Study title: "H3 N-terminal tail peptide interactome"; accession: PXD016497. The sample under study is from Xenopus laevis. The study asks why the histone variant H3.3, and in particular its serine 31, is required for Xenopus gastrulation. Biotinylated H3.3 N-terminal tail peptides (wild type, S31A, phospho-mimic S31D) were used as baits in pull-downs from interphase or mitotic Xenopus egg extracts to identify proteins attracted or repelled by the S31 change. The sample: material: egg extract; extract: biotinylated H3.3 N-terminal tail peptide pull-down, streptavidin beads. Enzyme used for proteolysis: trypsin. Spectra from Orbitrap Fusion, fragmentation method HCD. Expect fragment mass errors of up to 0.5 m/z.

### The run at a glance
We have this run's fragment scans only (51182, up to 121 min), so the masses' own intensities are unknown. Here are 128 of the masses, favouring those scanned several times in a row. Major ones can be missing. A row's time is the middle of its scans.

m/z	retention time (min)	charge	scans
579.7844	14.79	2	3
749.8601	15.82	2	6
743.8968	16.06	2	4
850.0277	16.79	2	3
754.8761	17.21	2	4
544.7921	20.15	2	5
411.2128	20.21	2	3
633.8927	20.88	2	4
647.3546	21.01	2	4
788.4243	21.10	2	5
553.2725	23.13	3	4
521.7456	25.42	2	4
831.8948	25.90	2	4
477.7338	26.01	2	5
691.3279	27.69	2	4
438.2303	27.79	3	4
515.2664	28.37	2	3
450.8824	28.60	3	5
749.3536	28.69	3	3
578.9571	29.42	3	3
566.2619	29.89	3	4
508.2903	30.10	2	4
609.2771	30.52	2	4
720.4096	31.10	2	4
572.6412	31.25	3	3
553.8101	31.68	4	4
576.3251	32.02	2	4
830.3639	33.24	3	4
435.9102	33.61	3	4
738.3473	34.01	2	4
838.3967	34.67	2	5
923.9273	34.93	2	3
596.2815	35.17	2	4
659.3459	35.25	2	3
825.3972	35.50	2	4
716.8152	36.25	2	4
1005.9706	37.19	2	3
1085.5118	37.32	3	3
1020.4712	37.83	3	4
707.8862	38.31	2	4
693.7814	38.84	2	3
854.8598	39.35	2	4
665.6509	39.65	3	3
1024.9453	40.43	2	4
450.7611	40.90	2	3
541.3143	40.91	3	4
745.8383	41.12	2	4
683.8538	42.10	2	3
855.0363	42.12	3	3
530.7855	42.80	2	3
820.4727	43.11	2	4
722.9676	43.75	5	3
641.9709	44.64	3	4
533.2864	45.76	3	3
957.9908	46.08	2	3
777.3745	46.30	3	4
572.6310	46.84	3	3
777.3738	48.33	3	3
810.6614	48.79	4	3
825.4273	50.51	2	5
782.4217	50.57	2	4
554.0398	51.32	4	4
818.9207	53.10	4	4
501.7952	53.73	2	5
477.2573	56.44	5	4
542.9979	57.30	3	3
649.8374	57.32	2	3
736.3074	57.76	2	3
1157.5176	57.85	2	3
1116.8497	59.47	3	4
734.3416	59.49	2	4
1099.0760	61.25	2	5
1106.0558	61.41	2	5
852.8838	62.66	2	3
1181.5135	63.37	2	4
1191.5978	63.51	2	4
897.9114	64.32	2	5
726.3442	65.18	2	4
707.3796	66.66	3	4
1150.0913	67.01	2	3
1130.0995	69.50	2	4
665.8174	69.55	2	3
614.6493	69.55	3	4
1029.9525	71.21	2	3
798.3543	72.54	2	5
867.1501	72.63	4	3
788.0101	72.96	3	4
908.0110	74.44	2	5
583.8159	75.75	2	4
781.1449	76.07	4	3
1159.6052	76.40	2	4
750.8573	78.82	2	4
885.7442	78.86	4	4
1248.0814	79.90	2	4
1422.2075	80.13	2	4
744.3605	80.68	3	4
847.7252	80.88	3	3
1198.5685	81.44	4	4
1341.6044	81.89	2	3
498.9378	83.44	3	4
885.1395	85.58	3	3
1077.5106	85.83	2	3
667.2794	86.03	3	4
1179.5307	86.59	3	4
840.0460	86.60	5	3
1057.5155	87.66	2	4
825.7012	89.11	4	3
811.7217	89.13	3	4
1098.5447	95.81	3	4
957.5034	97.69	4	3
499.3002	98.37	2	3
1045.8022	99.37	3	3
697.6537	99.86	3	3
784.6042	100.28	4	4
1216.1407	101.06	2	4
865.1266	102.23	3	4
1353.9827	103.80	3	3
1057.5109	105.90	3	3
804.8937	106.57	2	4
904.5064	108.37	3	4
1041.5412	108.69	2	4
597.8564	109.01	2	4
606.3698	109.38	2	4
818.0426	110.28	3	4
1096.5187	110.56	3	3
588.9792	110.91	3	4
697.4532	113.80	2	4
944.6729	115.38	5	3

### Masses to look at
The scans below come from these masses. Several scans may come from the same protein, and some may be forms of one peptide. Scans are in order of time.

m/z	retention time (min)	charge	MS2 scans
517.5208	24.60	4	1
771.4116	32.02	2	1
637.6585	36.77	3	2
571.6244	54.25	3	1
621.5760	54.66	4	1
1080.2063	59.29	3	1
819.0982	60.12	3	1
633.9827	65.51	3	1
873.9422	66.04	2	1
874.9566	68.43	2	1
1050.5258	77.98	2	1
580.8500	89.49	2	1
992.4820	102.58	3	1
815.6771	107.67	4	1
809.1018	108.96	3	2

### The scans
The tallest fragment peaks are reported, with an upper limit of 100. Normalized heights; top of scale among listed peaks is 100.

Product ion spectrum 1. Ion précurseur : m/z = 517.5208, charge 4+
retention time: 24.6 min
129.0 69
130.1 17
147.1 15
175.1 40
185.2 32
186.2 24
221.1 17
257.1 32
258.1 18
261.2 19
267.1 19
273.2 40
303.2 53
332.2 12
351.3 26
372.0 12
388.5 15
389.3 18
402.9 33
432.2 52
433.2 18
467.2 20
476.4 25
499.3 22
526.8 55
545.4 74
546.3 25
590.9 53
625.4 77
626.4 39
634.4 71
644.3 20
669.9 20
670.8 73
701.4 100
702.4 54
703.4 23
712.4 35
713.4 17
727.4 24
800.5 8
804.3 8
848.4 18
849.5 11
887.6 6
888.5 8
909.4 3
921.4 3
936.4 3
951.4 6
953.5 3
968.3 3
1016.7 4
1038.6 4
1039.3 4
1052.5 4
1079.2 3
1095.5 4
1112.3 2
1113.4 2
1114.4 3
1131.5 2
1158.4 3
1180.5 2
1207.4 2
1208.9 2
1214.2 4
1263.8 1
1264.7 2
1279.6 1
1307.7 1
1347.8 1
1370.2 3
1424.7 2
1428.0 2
Putative peptide: HEEAISHFTQSVGVIEKR
Chance of being right: 99%
Peak labels: y(6) 701.4, b(11)-H2O++ 625.4, y(4) 545.4, b(11)++ 634.4, b(9)++ 526.8, y(6) isotope 702.4, y(2) 303.2, b(10)++ 590.9, y(3) 432.2, y(4)++ 273.2, y(1) 175.1, b(13)++ 712.4, b(7)++ 402.9, y(6)++ 351.3, b(8)++ 476.4, y(4) isotope 546.3, y(9)-H2O++ 499.3, b(4) 467.2, y(5) 644.3, b(2) 267.1, y(3) isotope 433.2, b(7) 804.3, y(7) 800.5, y(8) 887.6, b(8) 951.4, b(9) 1052.5, b(10) 1180.5, y(11) 1263.8

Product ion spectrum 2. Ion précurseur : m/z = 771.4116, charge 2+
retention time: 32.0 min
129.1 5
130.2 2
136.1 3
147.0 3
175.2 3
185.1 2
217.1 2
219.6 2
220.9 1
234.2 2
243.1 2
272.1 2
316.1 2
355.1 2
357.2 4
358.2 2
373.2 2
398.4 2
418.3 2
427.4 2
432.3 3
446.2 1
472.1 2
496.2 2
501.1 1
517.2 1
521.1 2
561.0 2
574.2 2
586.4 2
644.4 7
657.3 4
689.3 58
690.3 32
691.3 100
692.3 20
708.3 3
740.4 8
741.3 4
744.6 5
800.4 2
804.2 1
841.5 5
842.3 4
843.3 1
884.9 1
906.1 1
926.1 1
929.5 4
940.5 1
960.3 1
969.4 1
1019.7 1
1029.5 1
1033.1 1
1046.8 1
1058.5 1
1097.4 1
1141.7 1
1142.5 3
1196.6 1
Putative peptide: ALSESNVTPGGTAPIK
Chance of being right: 90%
Peak labels: y(8) 740.4, y(1)-H2O 129.1, y(9) 841.5, y(8) isotope 741.3, y(3) 357.2, y(1) 147.0, a(4) 373.2, b(2) 185.1, y(2)-NH3 243.1, b(3) 272.1

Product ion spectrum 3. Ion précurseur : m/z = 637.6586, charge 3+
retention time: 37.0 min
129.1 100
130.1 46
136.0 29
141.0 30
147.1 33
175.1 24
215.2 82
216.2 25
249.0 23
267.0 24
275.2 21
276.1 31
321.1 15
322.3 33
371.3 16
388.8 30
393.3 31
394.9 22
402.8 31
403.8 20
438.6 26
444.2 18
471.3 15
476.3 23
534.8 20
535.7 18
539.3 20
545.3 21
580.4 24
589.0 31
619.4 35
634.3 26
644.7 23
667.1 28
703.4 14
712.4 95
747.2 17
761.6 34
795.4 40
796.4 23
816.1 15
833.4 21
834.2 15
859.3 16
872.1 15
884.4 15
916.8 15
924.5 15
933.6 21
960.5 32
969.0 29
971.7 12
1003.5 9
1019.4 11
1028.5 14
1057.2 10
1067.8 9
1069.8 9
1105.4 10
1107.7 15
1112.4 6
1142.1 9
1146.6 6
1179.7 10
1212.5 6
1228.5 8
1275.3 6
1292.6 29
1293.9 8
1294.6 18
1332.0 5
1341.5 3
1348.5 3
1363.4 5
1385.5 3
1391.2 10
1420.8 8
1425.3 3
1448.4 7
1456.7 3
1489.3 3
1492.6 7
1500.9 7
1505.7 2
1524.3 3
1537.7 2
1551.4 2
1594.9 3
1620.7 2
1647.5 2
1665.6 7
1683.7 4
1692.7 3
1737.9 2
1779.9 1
Against scan 1, this peptide measures about 156.10 Da lighter. The peaks in common include scan 1's b(2), b(7)++, b(8)++, b(11)++ and b(13)++. Shifted by that mass: that scan's y(2) to 147.1 (y(1) here), y(3) to 276.1 (y(2) here), y(6) to 545.3 (y(5) here), y(11) to 1107.7 (y(10) here).
Putative peptide: HEEAISHFTQSVGVIEK
Chance of being right: 99%
Peak labels: y(1)-H2O 129.1, b(13)++ 712.4, b(14)++ 761.6, y(1) 147.1, y(9) 960.5, b(16)+++ 589.0, y(2) 276.1, b(7)++ 402.8, b(11)++ 634.3, b(5) 580.4, b(2) 267.0, b(8)++ 476.3, b(2)-H2O 249.0, y(5) 545.3, y(3)-H2O 371.3, y(8) 859.3, y(10) 1107.7, y(4)-NH3 471.3, b(13)-H2O++ 703.4, b(12)-H2O 1348.5, b(14)-NH3 1505.7

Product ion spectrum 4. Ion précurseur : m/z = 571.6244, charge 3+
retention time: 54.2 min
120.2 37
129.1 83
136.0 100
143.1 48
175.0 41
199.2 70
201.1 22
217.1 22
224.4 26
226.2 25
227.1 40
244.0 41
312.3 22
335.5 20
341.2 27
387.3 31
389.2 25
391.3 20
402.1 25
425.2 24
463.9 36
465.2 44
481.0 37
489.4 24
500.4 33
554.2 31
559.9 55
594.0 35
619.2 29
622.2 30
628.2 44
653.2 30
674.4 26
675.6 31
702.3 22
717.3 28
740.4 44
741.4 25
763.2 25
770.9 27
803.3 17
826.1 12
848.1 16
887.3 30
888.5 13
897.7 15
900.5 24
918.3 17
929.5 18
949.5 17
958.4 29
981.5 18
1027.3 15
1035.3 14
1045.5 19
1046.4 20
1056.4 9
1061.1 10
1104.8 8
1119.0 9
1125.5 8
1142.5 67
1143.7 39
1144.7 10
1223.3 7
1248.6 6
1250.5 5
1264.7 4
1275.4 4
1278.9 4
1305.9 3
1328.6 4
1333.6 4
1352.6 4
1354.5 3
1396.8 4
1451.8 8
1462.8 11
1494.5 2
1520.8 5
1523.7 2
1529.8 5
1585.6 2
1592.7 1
Putative peptide: LLDQTPSAFADELHR
Chance of being right: 99%
Peak labels: a(2) 199.2, y(10) 1142.5, y(6) 740.4, y(1) 175.0, b(2) 227.1, y(10) isotope 1143.7, y(4) 554.2, y(11)++ 622.2, y(7) 887.3, y(8) 958.4, y(6) isotope 741.4, y(3) 425.2, y(9) 1045.5, y(7) isotope 888.5, y(10)-NH3 1125.5, b(14)-H2O 1520.8

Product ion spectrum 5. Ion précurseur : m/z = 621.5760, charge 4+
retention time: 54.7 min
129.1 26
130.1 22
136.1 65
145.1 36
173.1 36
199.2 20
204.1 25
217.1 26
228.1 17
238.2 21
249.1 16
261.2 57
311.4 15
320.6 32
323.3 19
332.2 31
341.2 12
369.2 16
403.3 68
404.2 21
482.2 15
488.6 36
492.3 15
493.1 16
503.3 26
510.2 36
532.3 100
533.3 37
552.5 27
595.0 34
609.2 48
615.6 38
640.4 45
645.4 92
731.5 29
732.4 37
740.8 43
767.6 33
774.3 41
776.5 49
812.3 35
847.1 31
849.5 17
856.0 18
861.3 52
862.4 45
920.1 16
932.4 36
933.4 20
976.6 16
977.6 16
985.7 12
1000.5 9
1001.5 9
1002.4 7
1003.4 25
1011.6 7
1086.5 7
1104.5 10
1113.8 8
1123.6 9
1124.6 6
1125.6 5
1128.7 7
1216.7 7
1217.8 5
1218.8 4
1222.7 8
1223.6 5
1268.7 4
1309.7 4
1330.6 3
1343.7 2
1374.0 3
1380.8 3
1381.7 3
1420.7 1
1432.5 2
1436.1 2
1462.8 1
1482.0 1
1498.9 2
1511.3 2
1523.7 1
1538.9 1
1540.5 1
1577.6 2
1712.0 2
Putative peptide: TAEAHPKLPGTIYTAASEIEAAGGK
Chance of being right: 99%
Peak labels: y(6) 532.3, y(7) 645.4, y(5) 403.3, Y immonium 136.1, y(3) 261.2, y(9) 861.3, b(15)++ 776.5, b(12)++ 609.2, b(14)++ 740.8, y(8) 774.3, y(6) isotope 533.3, b(2) 173.1, a(2) 145.1, y(10) 932.4, b(5) 510.2, b(16)++ 812.3, b(15)-H2O++ 767.6, y(4) 332.2, b(11)++ 552.5, y(1)-H2O 129.1, y(11) 1003.4, y(2) 204.1, y(5) isotope 404.2, y(10) isotope 933.4, y(7)++ 323.3, b(19)++ 976.6, b(18)++ 920.1, a(5) 482.2, y(12) 1104.5, b(12) 1216.7, b(12) isotope 1217.8, y(14) 1380.8, y(14) isotope 1381.7

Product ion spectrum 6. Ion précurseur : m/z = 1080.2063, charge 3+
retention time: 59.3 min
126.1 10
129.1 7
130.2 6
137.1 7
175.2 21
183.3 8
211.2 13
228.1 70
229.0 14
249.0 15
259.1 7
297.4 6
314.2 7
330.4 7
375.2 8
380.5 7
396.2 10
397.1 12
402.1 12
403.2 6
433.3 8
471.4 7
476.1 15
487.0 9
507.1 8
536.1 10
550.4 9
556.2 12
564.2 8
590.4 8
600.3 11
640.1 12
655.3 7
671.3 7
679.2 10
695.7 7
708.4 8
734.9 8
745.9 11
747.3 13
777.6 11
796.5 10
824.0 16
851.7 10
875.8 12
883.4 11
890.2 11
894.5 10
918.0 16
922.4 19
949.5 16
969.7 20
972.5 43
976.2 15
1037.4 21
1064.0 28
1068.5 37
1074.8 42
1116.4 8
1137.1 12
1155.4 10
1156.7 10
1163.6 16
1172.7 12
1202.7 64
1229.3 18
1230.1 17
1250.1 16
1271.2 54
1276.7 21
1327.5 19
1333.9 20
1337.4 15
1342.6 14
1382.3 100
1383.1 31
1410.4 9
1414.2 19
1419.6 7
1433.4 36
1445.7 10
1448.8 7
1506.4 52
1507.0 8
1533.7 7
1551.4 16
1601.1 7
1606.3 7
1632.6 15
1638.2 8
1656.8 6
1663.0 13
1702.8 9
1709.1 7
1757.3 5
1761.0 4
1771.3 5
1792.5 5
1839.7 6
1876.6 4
Putative peptide: VQFTPDEEVLEHITDKQGVTPQSNTAAQR
Chance of being right: 99%
Peak labels: y(25)++ 1382.3, b(2) 228.1, y(22)-H2O++ 1202.7, y(27)++ 1506.4, y(9) 972.5, b(26)++ 1433.4, y(1) 175.2, y(24)++ 1333.9, b(4) 476.1, y(7) 747.3, y(11) 1172.7, y(16)++ 851.7, y(9)++ 487.0, b(3) 375.2, b(6)-NH3 671.3

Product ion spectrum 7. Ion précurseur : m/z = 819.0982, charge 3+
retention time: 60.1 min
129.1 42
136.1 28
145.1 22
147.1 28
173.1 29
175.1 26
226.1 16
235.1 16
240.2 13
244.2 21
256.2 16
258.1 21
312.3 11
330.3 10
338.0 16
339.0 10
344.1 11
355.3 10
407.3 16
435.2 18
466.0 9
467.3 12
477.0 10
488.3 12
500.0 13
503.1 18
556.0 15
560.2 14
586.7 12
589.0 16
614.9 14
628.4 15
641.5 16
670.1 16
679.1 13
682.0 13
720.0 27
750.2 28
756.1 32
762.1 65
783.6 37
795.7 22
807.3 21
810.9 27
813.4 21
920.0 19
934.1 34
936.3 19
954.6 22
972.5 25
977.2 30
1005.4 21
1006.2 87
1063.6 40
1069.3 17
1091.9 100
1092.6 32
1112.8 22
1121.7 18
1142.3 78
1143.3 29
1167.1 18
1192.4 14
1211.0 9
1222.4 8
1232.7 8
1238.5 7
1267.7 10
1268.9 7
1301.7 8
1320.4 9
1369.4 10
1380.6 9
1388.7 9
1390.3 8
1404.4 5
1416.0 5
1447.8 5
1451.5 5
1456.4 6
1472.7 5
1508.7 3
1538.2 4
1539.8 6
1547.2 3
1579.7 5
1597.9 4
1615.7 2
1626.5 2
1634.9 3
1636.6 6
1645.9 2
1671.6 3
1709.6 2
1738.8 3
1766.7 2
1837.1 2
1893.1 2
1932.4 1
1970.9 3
Putative peptide: ATTGDGSSILDRAVIEHNLLSASK
Chance of being right: 90%
Peak labels: y(21)++ 1091.9, y(22)++ 1142.3, y(22)+++ 762.1, y(1)-H2O 129.1, y(18)++ 977.2, b(2) 173.1, y(1) 147.1, y(23)+++ 795.7, a(2) 145.1, parent-H2O+++ 813.4, y(19)++ 1005.4, b(6) 503.1, y(8)++ 435.2, b(3)-H2O 256.2, y(12)++ 641.5, y(9)++ 500.0, y(5)-NH3 488.3

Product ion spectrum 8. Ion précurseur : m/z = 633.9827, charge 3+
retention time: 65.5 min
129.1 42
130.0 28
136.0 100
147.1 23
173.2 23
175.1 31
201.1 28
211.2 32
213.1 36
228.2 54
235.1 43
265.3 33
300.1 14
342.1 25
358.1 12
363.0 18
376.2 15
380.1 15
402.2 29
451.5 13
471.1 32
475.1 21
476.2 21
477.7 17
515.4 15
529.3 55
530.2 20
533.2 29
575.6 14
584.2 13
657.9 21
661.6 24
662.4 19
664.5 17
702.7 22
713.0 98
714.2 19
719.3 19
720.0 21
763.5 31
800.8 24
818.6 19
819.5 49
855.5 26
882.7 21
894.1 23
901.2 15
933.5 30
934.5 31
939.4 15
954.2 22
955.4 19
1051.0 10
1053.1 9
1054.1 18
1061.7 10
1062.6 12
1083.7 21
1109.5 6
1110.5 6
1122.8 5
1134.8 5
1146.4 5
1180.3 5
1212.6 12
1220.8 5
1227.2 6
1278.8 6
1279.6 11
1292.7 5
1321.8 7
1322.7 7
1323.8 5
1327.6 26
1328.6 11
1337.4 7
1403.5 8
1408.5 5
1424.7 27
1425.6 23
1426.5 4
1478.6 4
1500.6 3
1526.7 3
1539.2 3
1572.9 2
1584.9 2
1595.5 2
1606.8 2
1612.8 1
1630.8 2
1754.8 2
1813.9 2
Putative peptide: VQFTPDEEVLEHITDK
Chance of being right: 99%
Peak labels: y(12)++ or b(12)++ 713.0, b(2) 228.2, y(1)-H2O 129.1, y(13)++ 763.5, y(12) or b(12) 1424.7, y(7) 855.5, y(11) 1327.6, y(1) 147.1, y(9) 1083.7, y(4) or b(4) 476.2, y(3) 363.0, y(11)++ 664.5, y(8)++ 477.7, y(15)++ 901.2, b(3)-NH3 358.1, y(10) 1212.6, y(11) isotope 1328.6

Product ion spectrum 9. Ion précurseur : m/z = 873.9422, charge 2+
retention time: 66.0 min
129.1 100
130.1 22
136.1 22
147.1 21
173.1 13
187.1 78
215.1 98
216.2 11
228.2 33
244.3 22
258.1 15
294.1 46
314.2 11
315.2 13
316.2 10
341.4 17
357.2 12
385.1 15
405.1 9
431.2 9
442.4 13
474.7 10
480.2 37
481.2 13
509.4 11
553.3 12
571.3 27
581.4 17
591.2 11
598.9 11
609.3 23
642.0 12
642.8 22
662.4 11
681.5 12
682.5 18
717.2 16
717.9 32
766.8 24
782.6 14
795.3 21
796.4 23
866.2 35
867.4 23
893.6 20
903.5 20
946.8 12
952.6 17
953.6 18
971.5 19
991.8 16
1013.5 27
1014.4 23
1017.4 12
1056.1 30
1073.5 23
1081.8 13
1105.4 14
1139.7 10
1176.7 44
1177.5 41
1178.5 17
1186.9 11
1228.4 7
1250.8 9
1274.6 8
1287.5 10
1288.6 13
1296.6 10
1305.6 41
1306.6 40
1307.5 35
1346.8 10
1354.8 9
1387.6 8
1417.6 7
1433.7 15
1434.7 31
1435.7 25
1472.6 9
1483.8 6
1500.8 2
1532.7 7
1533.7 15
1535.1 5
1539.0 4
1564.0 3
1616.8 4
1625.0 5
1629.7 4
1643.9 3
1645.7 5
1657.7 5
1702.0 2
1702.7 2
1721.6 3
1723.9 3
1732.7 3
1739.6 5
Putative peptide: TLVKEYFAWEGEFK
Chance of being right: 99%
Peak labels: y(1)-H2O 129.1, b(2) 215.1, a(2) 187.1, y(2) 294.1, y(9) 1176.7, y(10) 1305.6, y(9) isotope 1177.5, y(10) isotope 1306.6, y(4) 480.2, y(7) 866.2, b(5) 571.3, y(8) 1013.5, y(12)++ 766.8, y(5) 609.3, Y immonium 136.1, y(1) 147.1, y(6) 795.3, b(8) 952.6, b(6)-NH3 or y(11)++ 717.2, y(11) 1433.7, b(4) 442.4, y(4) isotope 481.2, b(5)-H2O 553.3, y(5)-H2O 591.2, b(3) 314.2, a(11) 1296.6, y(3)-H2O 405.1, y(12) 1532.7, y(13) 1645.7

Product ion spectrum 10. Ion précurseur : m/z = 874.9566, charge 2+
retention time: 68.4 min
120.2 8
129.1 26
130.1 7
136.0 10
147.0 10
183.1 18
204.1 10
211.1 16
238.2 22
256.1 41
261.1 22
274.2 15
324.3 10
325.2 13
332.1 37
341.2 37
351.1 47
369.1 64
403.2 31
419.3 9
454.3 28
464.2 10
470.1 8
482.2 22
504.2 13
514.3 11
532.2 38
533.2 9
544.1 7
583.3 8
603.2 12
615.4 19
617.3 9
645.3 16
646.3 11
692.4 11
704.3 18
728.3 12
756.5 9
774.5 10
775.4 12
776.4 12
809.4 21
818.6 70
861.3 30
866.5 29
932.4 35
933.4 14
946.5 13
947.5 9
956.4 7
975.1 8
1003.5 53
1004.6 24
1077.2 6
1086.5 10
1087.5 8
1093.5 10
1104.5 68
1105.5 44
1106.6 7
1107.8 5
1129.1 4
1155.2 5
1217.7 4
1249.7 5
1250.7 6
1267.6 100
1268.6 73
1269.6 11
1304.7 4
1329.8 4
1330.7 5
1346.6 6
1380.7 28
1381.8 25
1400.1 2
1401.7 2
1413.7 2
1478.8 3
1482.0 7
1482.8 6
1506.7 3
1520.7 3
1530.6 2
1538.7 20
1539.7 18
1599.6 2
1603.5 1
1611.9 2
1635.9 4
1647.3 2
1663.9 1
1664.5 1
Relative to scan 5, this peptide measures about 734.38 Da lighter. Shared peaks include that scan's y(5), y(6), y(8), y(9), y(10), y(11), y(12) and y(14). Shifted by that mass: scan 5's b(12) to 482.2 (b(5) here).
Putative peptide: LPGTIYTAASEIEAAGGK
Chance of being right: 99%
Peak labels: y(13) 1267.6, y(13) isotope 1268.6, y(17)++ 818.6, y(12) 1104.5, b(4) 369.1, y(11) 1003.5, b(4)-H2O 351.1, y(12) isotope 1105.5, y(6) 532.2, a(4) 341.2, y(4) 332.1, y(10) 932.4, y(5) 403.2, y(9) 861.3, a(5) 454.3, y(14) 1380.7, y(1)-H2O 129.1, y(14) isotope 1381.8, y(11) isotope 1004.6, b(5) 482.2, y(3) 261.1, y(17)-H2O++ 809.4, y(16) 1538.7, y(16) isotope 1539.7, a(2) 183.1, b(2) 211.1, y(7) or b(6) 645.3, y(10) isotope 933.4, b(7)-H2O 728.3, y(6)-H2O 514.3, Y immonium 136.0, y(1) 147.0, b(5)-H2O 464.2, y(8) 774.5, y(2) 204.1, b(11)-H2O or y(12)-H2O 1086.5, a(6) 617.3, y(6) isotope 533.2, y(13)-NH3 1250.7, b(13) 1346.6, y(13)-H2O 1249.7, b(12) 1217.7, y(17) 1635.9, y(16)-H2O 1520.7

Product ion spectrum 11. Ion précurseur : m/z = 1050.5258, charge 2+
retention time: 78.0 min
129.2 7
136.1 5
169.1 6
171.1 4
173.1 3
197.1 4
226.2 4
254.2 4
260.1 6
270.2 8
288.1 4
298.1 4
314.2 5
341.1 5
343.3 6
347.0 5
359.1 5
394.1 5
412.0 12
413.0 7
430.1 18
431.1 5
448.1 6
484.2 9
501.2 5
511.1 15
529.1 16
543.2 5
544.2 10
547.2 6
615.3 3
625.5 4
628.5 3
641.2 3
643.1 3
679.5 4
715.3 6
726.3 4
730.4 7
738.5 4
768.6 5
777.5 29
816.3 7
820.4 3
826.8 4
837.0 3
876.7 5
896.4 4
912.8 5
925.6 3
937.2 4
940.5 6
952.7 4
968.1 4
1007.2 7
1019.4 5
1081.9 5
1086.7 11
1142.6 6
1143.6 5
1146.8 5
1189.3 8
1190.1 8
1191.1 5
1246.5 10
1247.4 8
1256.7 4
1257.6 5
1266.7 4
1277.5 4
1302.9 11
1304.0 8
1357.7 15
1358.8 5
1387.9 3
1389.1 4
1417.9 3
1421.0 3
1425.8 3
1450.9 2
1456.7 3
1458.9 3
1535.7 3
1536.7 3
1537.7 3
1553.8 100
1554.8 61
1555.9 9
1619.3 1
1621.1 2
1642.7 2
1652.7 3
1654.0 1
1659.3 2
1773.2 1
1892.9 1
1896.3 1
Putative peptide: SGDSTVPVTNCVSDISHLIR
Chance of being right: 99%
Peak labels: y(14) 1553.8, y(14) isotope 1554.8, y(14)++ 777.5, b(5)-H2O 430.1, b(6)-H2O 529.1, y(12) 1357.7, y(2)-H2O 270.2, y(19)++ 1007.2, a(9) 816.3, a(8) 715.3, b(5) 448.1, b(3) 260.1, b(6) 547.2, b(5)-H2O isotope 431.1, b(4) 347.0, y(12) isotope 1358.8, y(2) 288.1, y(6) 738.5, y(12)++ 679.5, y(11) 1256.7, y(5) 625.5, y(14)-NH3 1536.7, y(15) 1652.7, y(13) 1456.7, y(14)-H2O 1535.7, y(14)-NH3 isotope 1537.7

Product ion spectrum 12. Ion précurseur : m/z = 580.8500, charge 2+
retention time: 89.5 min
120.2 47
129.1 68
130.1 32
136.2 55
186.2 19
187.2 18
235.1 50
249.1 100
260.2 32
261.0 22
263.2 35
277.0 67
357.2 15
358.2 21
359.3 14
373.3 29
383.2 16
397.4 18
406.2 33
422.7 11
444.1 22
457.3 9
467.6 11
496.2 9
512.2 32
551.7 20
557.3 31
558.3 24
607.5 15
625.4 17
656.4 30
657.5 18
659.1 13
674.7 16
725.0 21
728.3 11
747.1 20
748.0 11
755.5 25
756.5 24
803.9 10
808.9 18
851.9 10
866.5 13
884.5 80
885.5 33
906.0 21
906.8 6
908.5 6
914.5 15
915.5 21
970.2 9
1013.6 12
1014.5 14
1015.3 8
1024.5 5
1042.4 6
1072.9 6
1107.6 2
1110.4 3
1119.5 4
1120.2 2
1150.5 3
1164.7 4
Putative peptide: FEEVVLALLK
Chance of being right: 99%
Peak labels: a(2) 249.1, y(8) 884.5, y(1)-H2O 129.1, b(2) 277.0, b(3) 406.2, y(8) isotope 885.5, y(2) 260.2, y(5) 557.3, y(6) 656.4, y(3) 373.3, y(7) 755.5, b(9) 1014.5, y(8)-H2O 866.5, y(9) 1013.6, b(9) isotope 1015.3

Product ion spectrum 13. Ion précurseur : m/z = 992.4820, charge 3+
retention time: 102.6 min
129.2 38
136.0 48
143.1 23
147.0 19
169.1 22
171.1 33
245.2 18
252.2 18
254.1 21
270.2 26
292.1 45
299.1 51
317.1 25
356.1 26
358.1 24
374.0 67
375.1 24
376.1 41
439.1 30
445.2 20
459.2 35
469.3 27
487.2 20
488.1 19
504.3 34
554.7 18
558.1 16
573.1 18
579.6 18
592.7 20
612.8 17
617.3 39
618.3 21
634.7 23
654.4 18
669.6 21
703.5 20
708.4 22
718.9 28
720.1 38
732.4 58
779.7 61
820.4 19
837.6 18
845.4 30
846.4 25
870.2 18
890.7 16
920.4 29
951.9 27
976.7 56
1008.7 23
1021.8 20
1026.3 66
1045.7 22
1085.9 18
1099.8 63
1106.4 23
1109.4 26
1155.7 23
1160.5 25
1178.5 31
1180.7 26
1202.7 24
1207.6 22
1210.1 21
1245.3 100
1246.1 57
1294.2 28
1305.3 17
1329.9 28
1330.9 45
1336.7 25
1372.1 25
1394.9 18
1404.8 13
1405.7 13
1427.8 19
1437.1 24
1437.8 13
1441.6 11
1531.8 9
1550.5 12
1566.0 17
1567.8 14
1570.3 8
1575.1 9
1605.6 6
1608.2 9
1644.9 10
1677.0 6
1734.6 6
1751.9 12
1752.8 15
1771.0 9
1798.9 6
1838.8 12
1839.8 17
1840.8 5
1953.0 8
Putative peptide: STQGIYQFVLSGEESGNWFLDLKNDK
Chance of being right: 99%
Peak labels: y(21)++ 1245.3, b(4) 374.0, y(18)++ 1026.3, y(19)++ 1099.8, y(6) 732.4, y(17)++ 976.7, b(3)-H2O 299.1, Y immonium 136.0, y(3) 376.1, y(5) 617.3, a(5) 459.2, y(4) 504.3, y(9) 1178.5, y(7) 845.4, y(16)++ 920.4, y(12)++ 718.9, b(4)-H2O 356.1, b(3) 317.1, b(4) isotope 375.1, y(3)-H2O 358.1, b(5) 487.2, y(1) 147.0, y(15) isotope 1752.8, y(15) 1751.9, y(16) 1838.8, y(15)-NH3 1734.6

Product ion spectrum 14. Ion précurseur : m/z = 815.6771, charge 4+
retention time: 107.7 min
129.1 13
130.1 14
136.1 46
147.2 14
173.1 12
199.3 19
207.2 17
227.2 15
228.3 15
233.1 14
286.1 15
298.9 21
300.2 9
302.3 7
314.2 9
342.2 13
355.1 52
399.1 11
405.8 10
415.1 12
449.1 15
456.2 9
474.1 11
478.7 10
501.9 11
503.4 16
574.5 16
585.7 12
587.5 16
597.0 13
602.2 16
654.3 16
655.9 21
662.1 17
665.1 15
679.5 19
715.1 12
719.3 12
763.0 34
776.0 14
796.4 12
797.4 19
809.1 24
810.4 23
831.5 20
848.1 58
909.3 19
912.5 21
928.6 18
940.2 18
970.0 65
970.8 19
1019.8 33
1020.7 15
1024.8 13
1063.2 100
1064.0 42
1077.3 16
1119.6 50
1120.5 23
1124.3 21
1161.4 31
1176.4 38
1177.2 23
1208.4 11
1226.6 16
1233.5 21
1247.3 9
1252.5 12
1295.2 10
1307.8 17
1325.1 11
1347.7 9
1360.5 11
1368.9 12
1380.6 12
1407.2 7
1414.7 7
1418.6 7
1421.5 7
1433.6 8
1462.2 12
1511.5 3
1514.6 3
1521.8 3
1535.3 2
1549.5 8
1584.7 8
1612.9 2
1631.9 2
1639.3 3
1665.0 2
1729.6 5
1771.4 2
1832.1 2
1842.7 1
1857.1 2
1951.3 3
Putative peptide: YAYGLDLILLSVDEGISGYRDDSLQTVKR
Chance of being right: 99%
Peak labels: y(19)++ 1063.2, y(17)++ 970.0, y(15)++ 848.1, y(20)++ 1119.6, Y immonium 136.1, y(21)++ 1176.4, y(13)++ 763.0, y(18)++ 1019.8, y(16)++ or b(17)++ 912.5, y(7) 831.5, b(8) 909.3, y(8)-H2O 928.6, a(2) 207.2, y(4) 503.4, y(2)-NH3 286.1, y(11) 1380.6, b(7) 796.4, b(13)-H2O 1418.6

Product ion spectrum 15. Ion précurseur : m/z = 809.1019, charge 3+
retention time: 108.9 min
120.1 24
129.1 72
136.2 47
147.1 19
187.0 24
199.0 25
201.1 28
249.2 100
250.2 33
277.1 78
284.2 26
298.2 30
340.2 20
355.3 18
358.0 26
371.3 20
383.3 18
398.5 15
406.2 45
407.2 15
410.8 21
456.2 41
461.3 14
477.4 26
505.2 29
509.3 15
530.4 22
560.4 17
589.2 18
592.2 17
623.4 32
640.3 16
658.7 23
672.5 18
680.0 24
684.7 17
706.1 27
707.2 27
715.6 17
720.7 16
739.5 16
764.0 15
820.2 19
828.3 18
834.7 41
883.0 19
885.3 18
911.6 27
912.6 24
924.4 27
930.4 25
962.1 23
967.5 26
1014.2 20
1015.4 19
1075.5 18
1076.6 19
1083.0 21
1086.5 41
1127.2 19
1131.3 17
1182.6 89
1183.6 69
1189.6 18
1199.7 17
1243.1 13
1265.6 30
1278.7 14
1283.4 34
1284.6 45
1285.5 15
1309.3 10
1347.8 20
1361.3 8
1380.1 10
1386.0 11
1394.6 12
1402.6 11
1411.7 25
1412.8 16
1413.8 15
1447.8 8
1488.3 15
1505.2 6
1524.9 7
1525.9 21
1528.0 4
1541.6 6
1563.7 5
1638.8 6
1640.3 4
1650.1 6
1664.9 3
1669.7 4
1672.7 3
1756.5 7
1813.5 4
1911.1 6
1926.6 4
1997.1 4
Against scan 12, the neutral mass is about 1264.60 Da heavier. The peaks in common include that scan's b(2) and b(3). Moved by the same mass: scan 12's y(2) to 1524.9 (y(13) here).
Putative peptide: FEEVVLALLKTPAEFDAYELK
Chance of being right: 99%
Peak labels: a(2) 249.2, y(10) 1182.6, b(2) 277.1, y(1)-H2O 129.1, y(10) isotope 1183.6, Y immonium 136.2, b(3) 406.2, y(11) 1283.4, y(5) 623.4, b(4) 505.2, y(16)++ 911.6, y(12) or b(13) 1411.7, F immonium 120.1, y(3)-H2O 371.3, y(1) 147.1, y(7) 885.3, y(10)++ 592.2, y(13)+++ 509.3, b(3) isotope 407.2, y(13) 1524.9

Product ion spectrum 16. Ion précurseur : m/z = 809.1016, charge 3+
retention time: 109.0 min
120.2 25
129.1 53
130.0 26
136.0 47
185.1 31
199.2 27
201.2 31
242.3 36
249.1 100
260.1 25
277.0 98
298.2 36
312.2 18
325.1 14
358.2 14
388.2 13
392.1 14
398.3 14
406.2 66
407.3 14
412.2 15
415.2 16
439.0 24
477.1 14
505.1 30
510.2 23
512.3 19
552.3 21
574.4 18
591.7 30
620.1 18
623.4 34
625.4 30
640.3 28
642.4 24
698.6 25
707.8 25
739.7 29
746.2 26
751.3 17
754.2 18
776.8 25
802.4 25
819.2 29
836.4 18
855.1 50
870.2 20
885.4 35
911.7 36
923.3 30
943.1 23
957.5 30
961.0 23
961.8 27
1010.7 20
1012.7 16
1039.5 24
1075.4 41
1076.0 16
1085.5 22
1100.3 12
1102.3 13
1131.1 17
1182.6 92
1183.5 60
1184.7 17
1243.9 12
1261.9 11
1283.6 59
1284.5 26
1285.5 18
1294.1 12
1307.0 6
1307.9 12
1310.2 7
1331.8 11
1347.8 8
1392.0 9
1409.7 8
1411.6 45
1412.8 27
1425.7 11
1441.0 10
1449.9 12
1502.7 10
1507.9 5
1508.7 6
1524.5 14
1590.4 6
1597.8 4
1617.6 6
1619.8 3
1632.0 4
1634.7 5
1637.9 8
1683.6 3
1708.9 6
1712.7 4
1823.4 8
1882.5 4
The same precursor as scan 15 and at about the same time. Recurring here: that scan's b(2), b(3), b(4), y(5), y(7), y(10), y(11) and y(16)++.
Putative peptide: FEEVVLALLKTPAEFDAYELK
Chance of being right: 99%
Peak labels: a(2) 249.1, b(2) 277.0, y(10) 1182.6, b(3) 406.2, y(10) isotope 1183.5, y(11) 1283.6, y(1)-H2O 129.1, y(15)++ 855.1, Y immonium 136.0, y(12) 1411.6, y(19)++ 1075.4, y(16)++ 911.7, y(2)-H2O 242.3, y(7) 885.4, y(5) 623.4, y(10)++ 591.7, b(4) 505.1, y(11) isotope 1284.5, F immonium 120.2, y(2) 260.1, y(11)++ 642.4, y(17)++ 961.0, y(9) 1085.5, y(4) 552.3, y(5)++ 312.2, b(3) isotope 407.3, b(3)-H2O 388.2, y(14) 1637.9, y(15) 1708.9, y(13)-NH3 1507.9, y(14)-H2O 1619.8

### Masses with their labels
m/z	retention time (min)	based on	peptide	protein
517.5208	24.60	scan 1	HEEAISHFTQSVGVIEKR	Nuclear autoantigenic sperm protein (A0A974D3F5)
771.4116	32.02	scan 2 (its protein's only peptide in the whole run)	ALSESNVTPGGTAPIK	tmem214-a (rests on one peptide)
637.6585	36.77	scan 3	HEEAISHFTQSVGVIEK	Nuclear autoantigenic sperm protein (A0A974D3F5)
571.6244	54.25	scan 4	LLDQTPSAFADELHR	orc2
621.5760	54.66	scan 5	TAEAHPKLPGTIYTAASEIEAAGGK	hsdl2
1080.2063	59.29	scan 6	VQFTPDEEVLEHITDKQGVTPQSNTAAQR	orc2
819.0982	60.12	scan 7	ATTGDGSSILDRAVIEHNLLSASK	cops4.L
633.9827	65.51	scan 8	VQFTPDEEVLEHITDK	orc2
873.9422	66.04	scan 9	TLVKEYFAWEGEFK	eef1g-a
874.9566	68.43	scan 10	LPGTIYTAASEIEAAGGK	hsdl2
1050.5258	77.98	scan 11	SGDSTVPVTNCVSDISHLIR	Nuclear autoantigenic sperm protein (A0A974D3F5)
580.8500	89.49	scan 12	FEEVVLALLK	Annexin (A0A974DTL0)
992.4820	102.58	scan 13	STQGIYQFVLSGEESGNWFLDLKNDK	hsdl2
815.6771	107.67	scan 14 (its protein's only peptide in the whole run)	YAYGLDLILLSVDEGISGYRDDSLQTVKR	ctu1 (rests on one peptide)
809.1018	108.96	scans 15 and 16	FEEVVLALLKTPAEFDAYELK	Annexin (A0A974DTL0)

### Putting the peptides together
- Scans 1, 3 and 11: 3 peptides of Nuclear autoantigenic sperm protein (XELAEV_18023070mg, A0A974D3F5). These scans cover residues 422-439 and 514-533 of its 591 residues.
- Scans 4, 6 and 8: 3 peptides of Origin recognition complex subunit 2 (orc2, Q91628). These scans cover residues 14-42 and 256-270 of its 558 residues.
- Scans 5, 10 and 13: 3 peptides of Hydroxysteroid dehydrogenase-like protein 2 (hsdl2, Q6PAY8). These scans cover residues 43-67 and 327-352 of its 417 residues.
- Scans 12, 15 and 16: 2 peptides of Annexin (XELAEV_18010117mg, A0A974DTL0). These scans cover residues 96-116 of its 338 residues.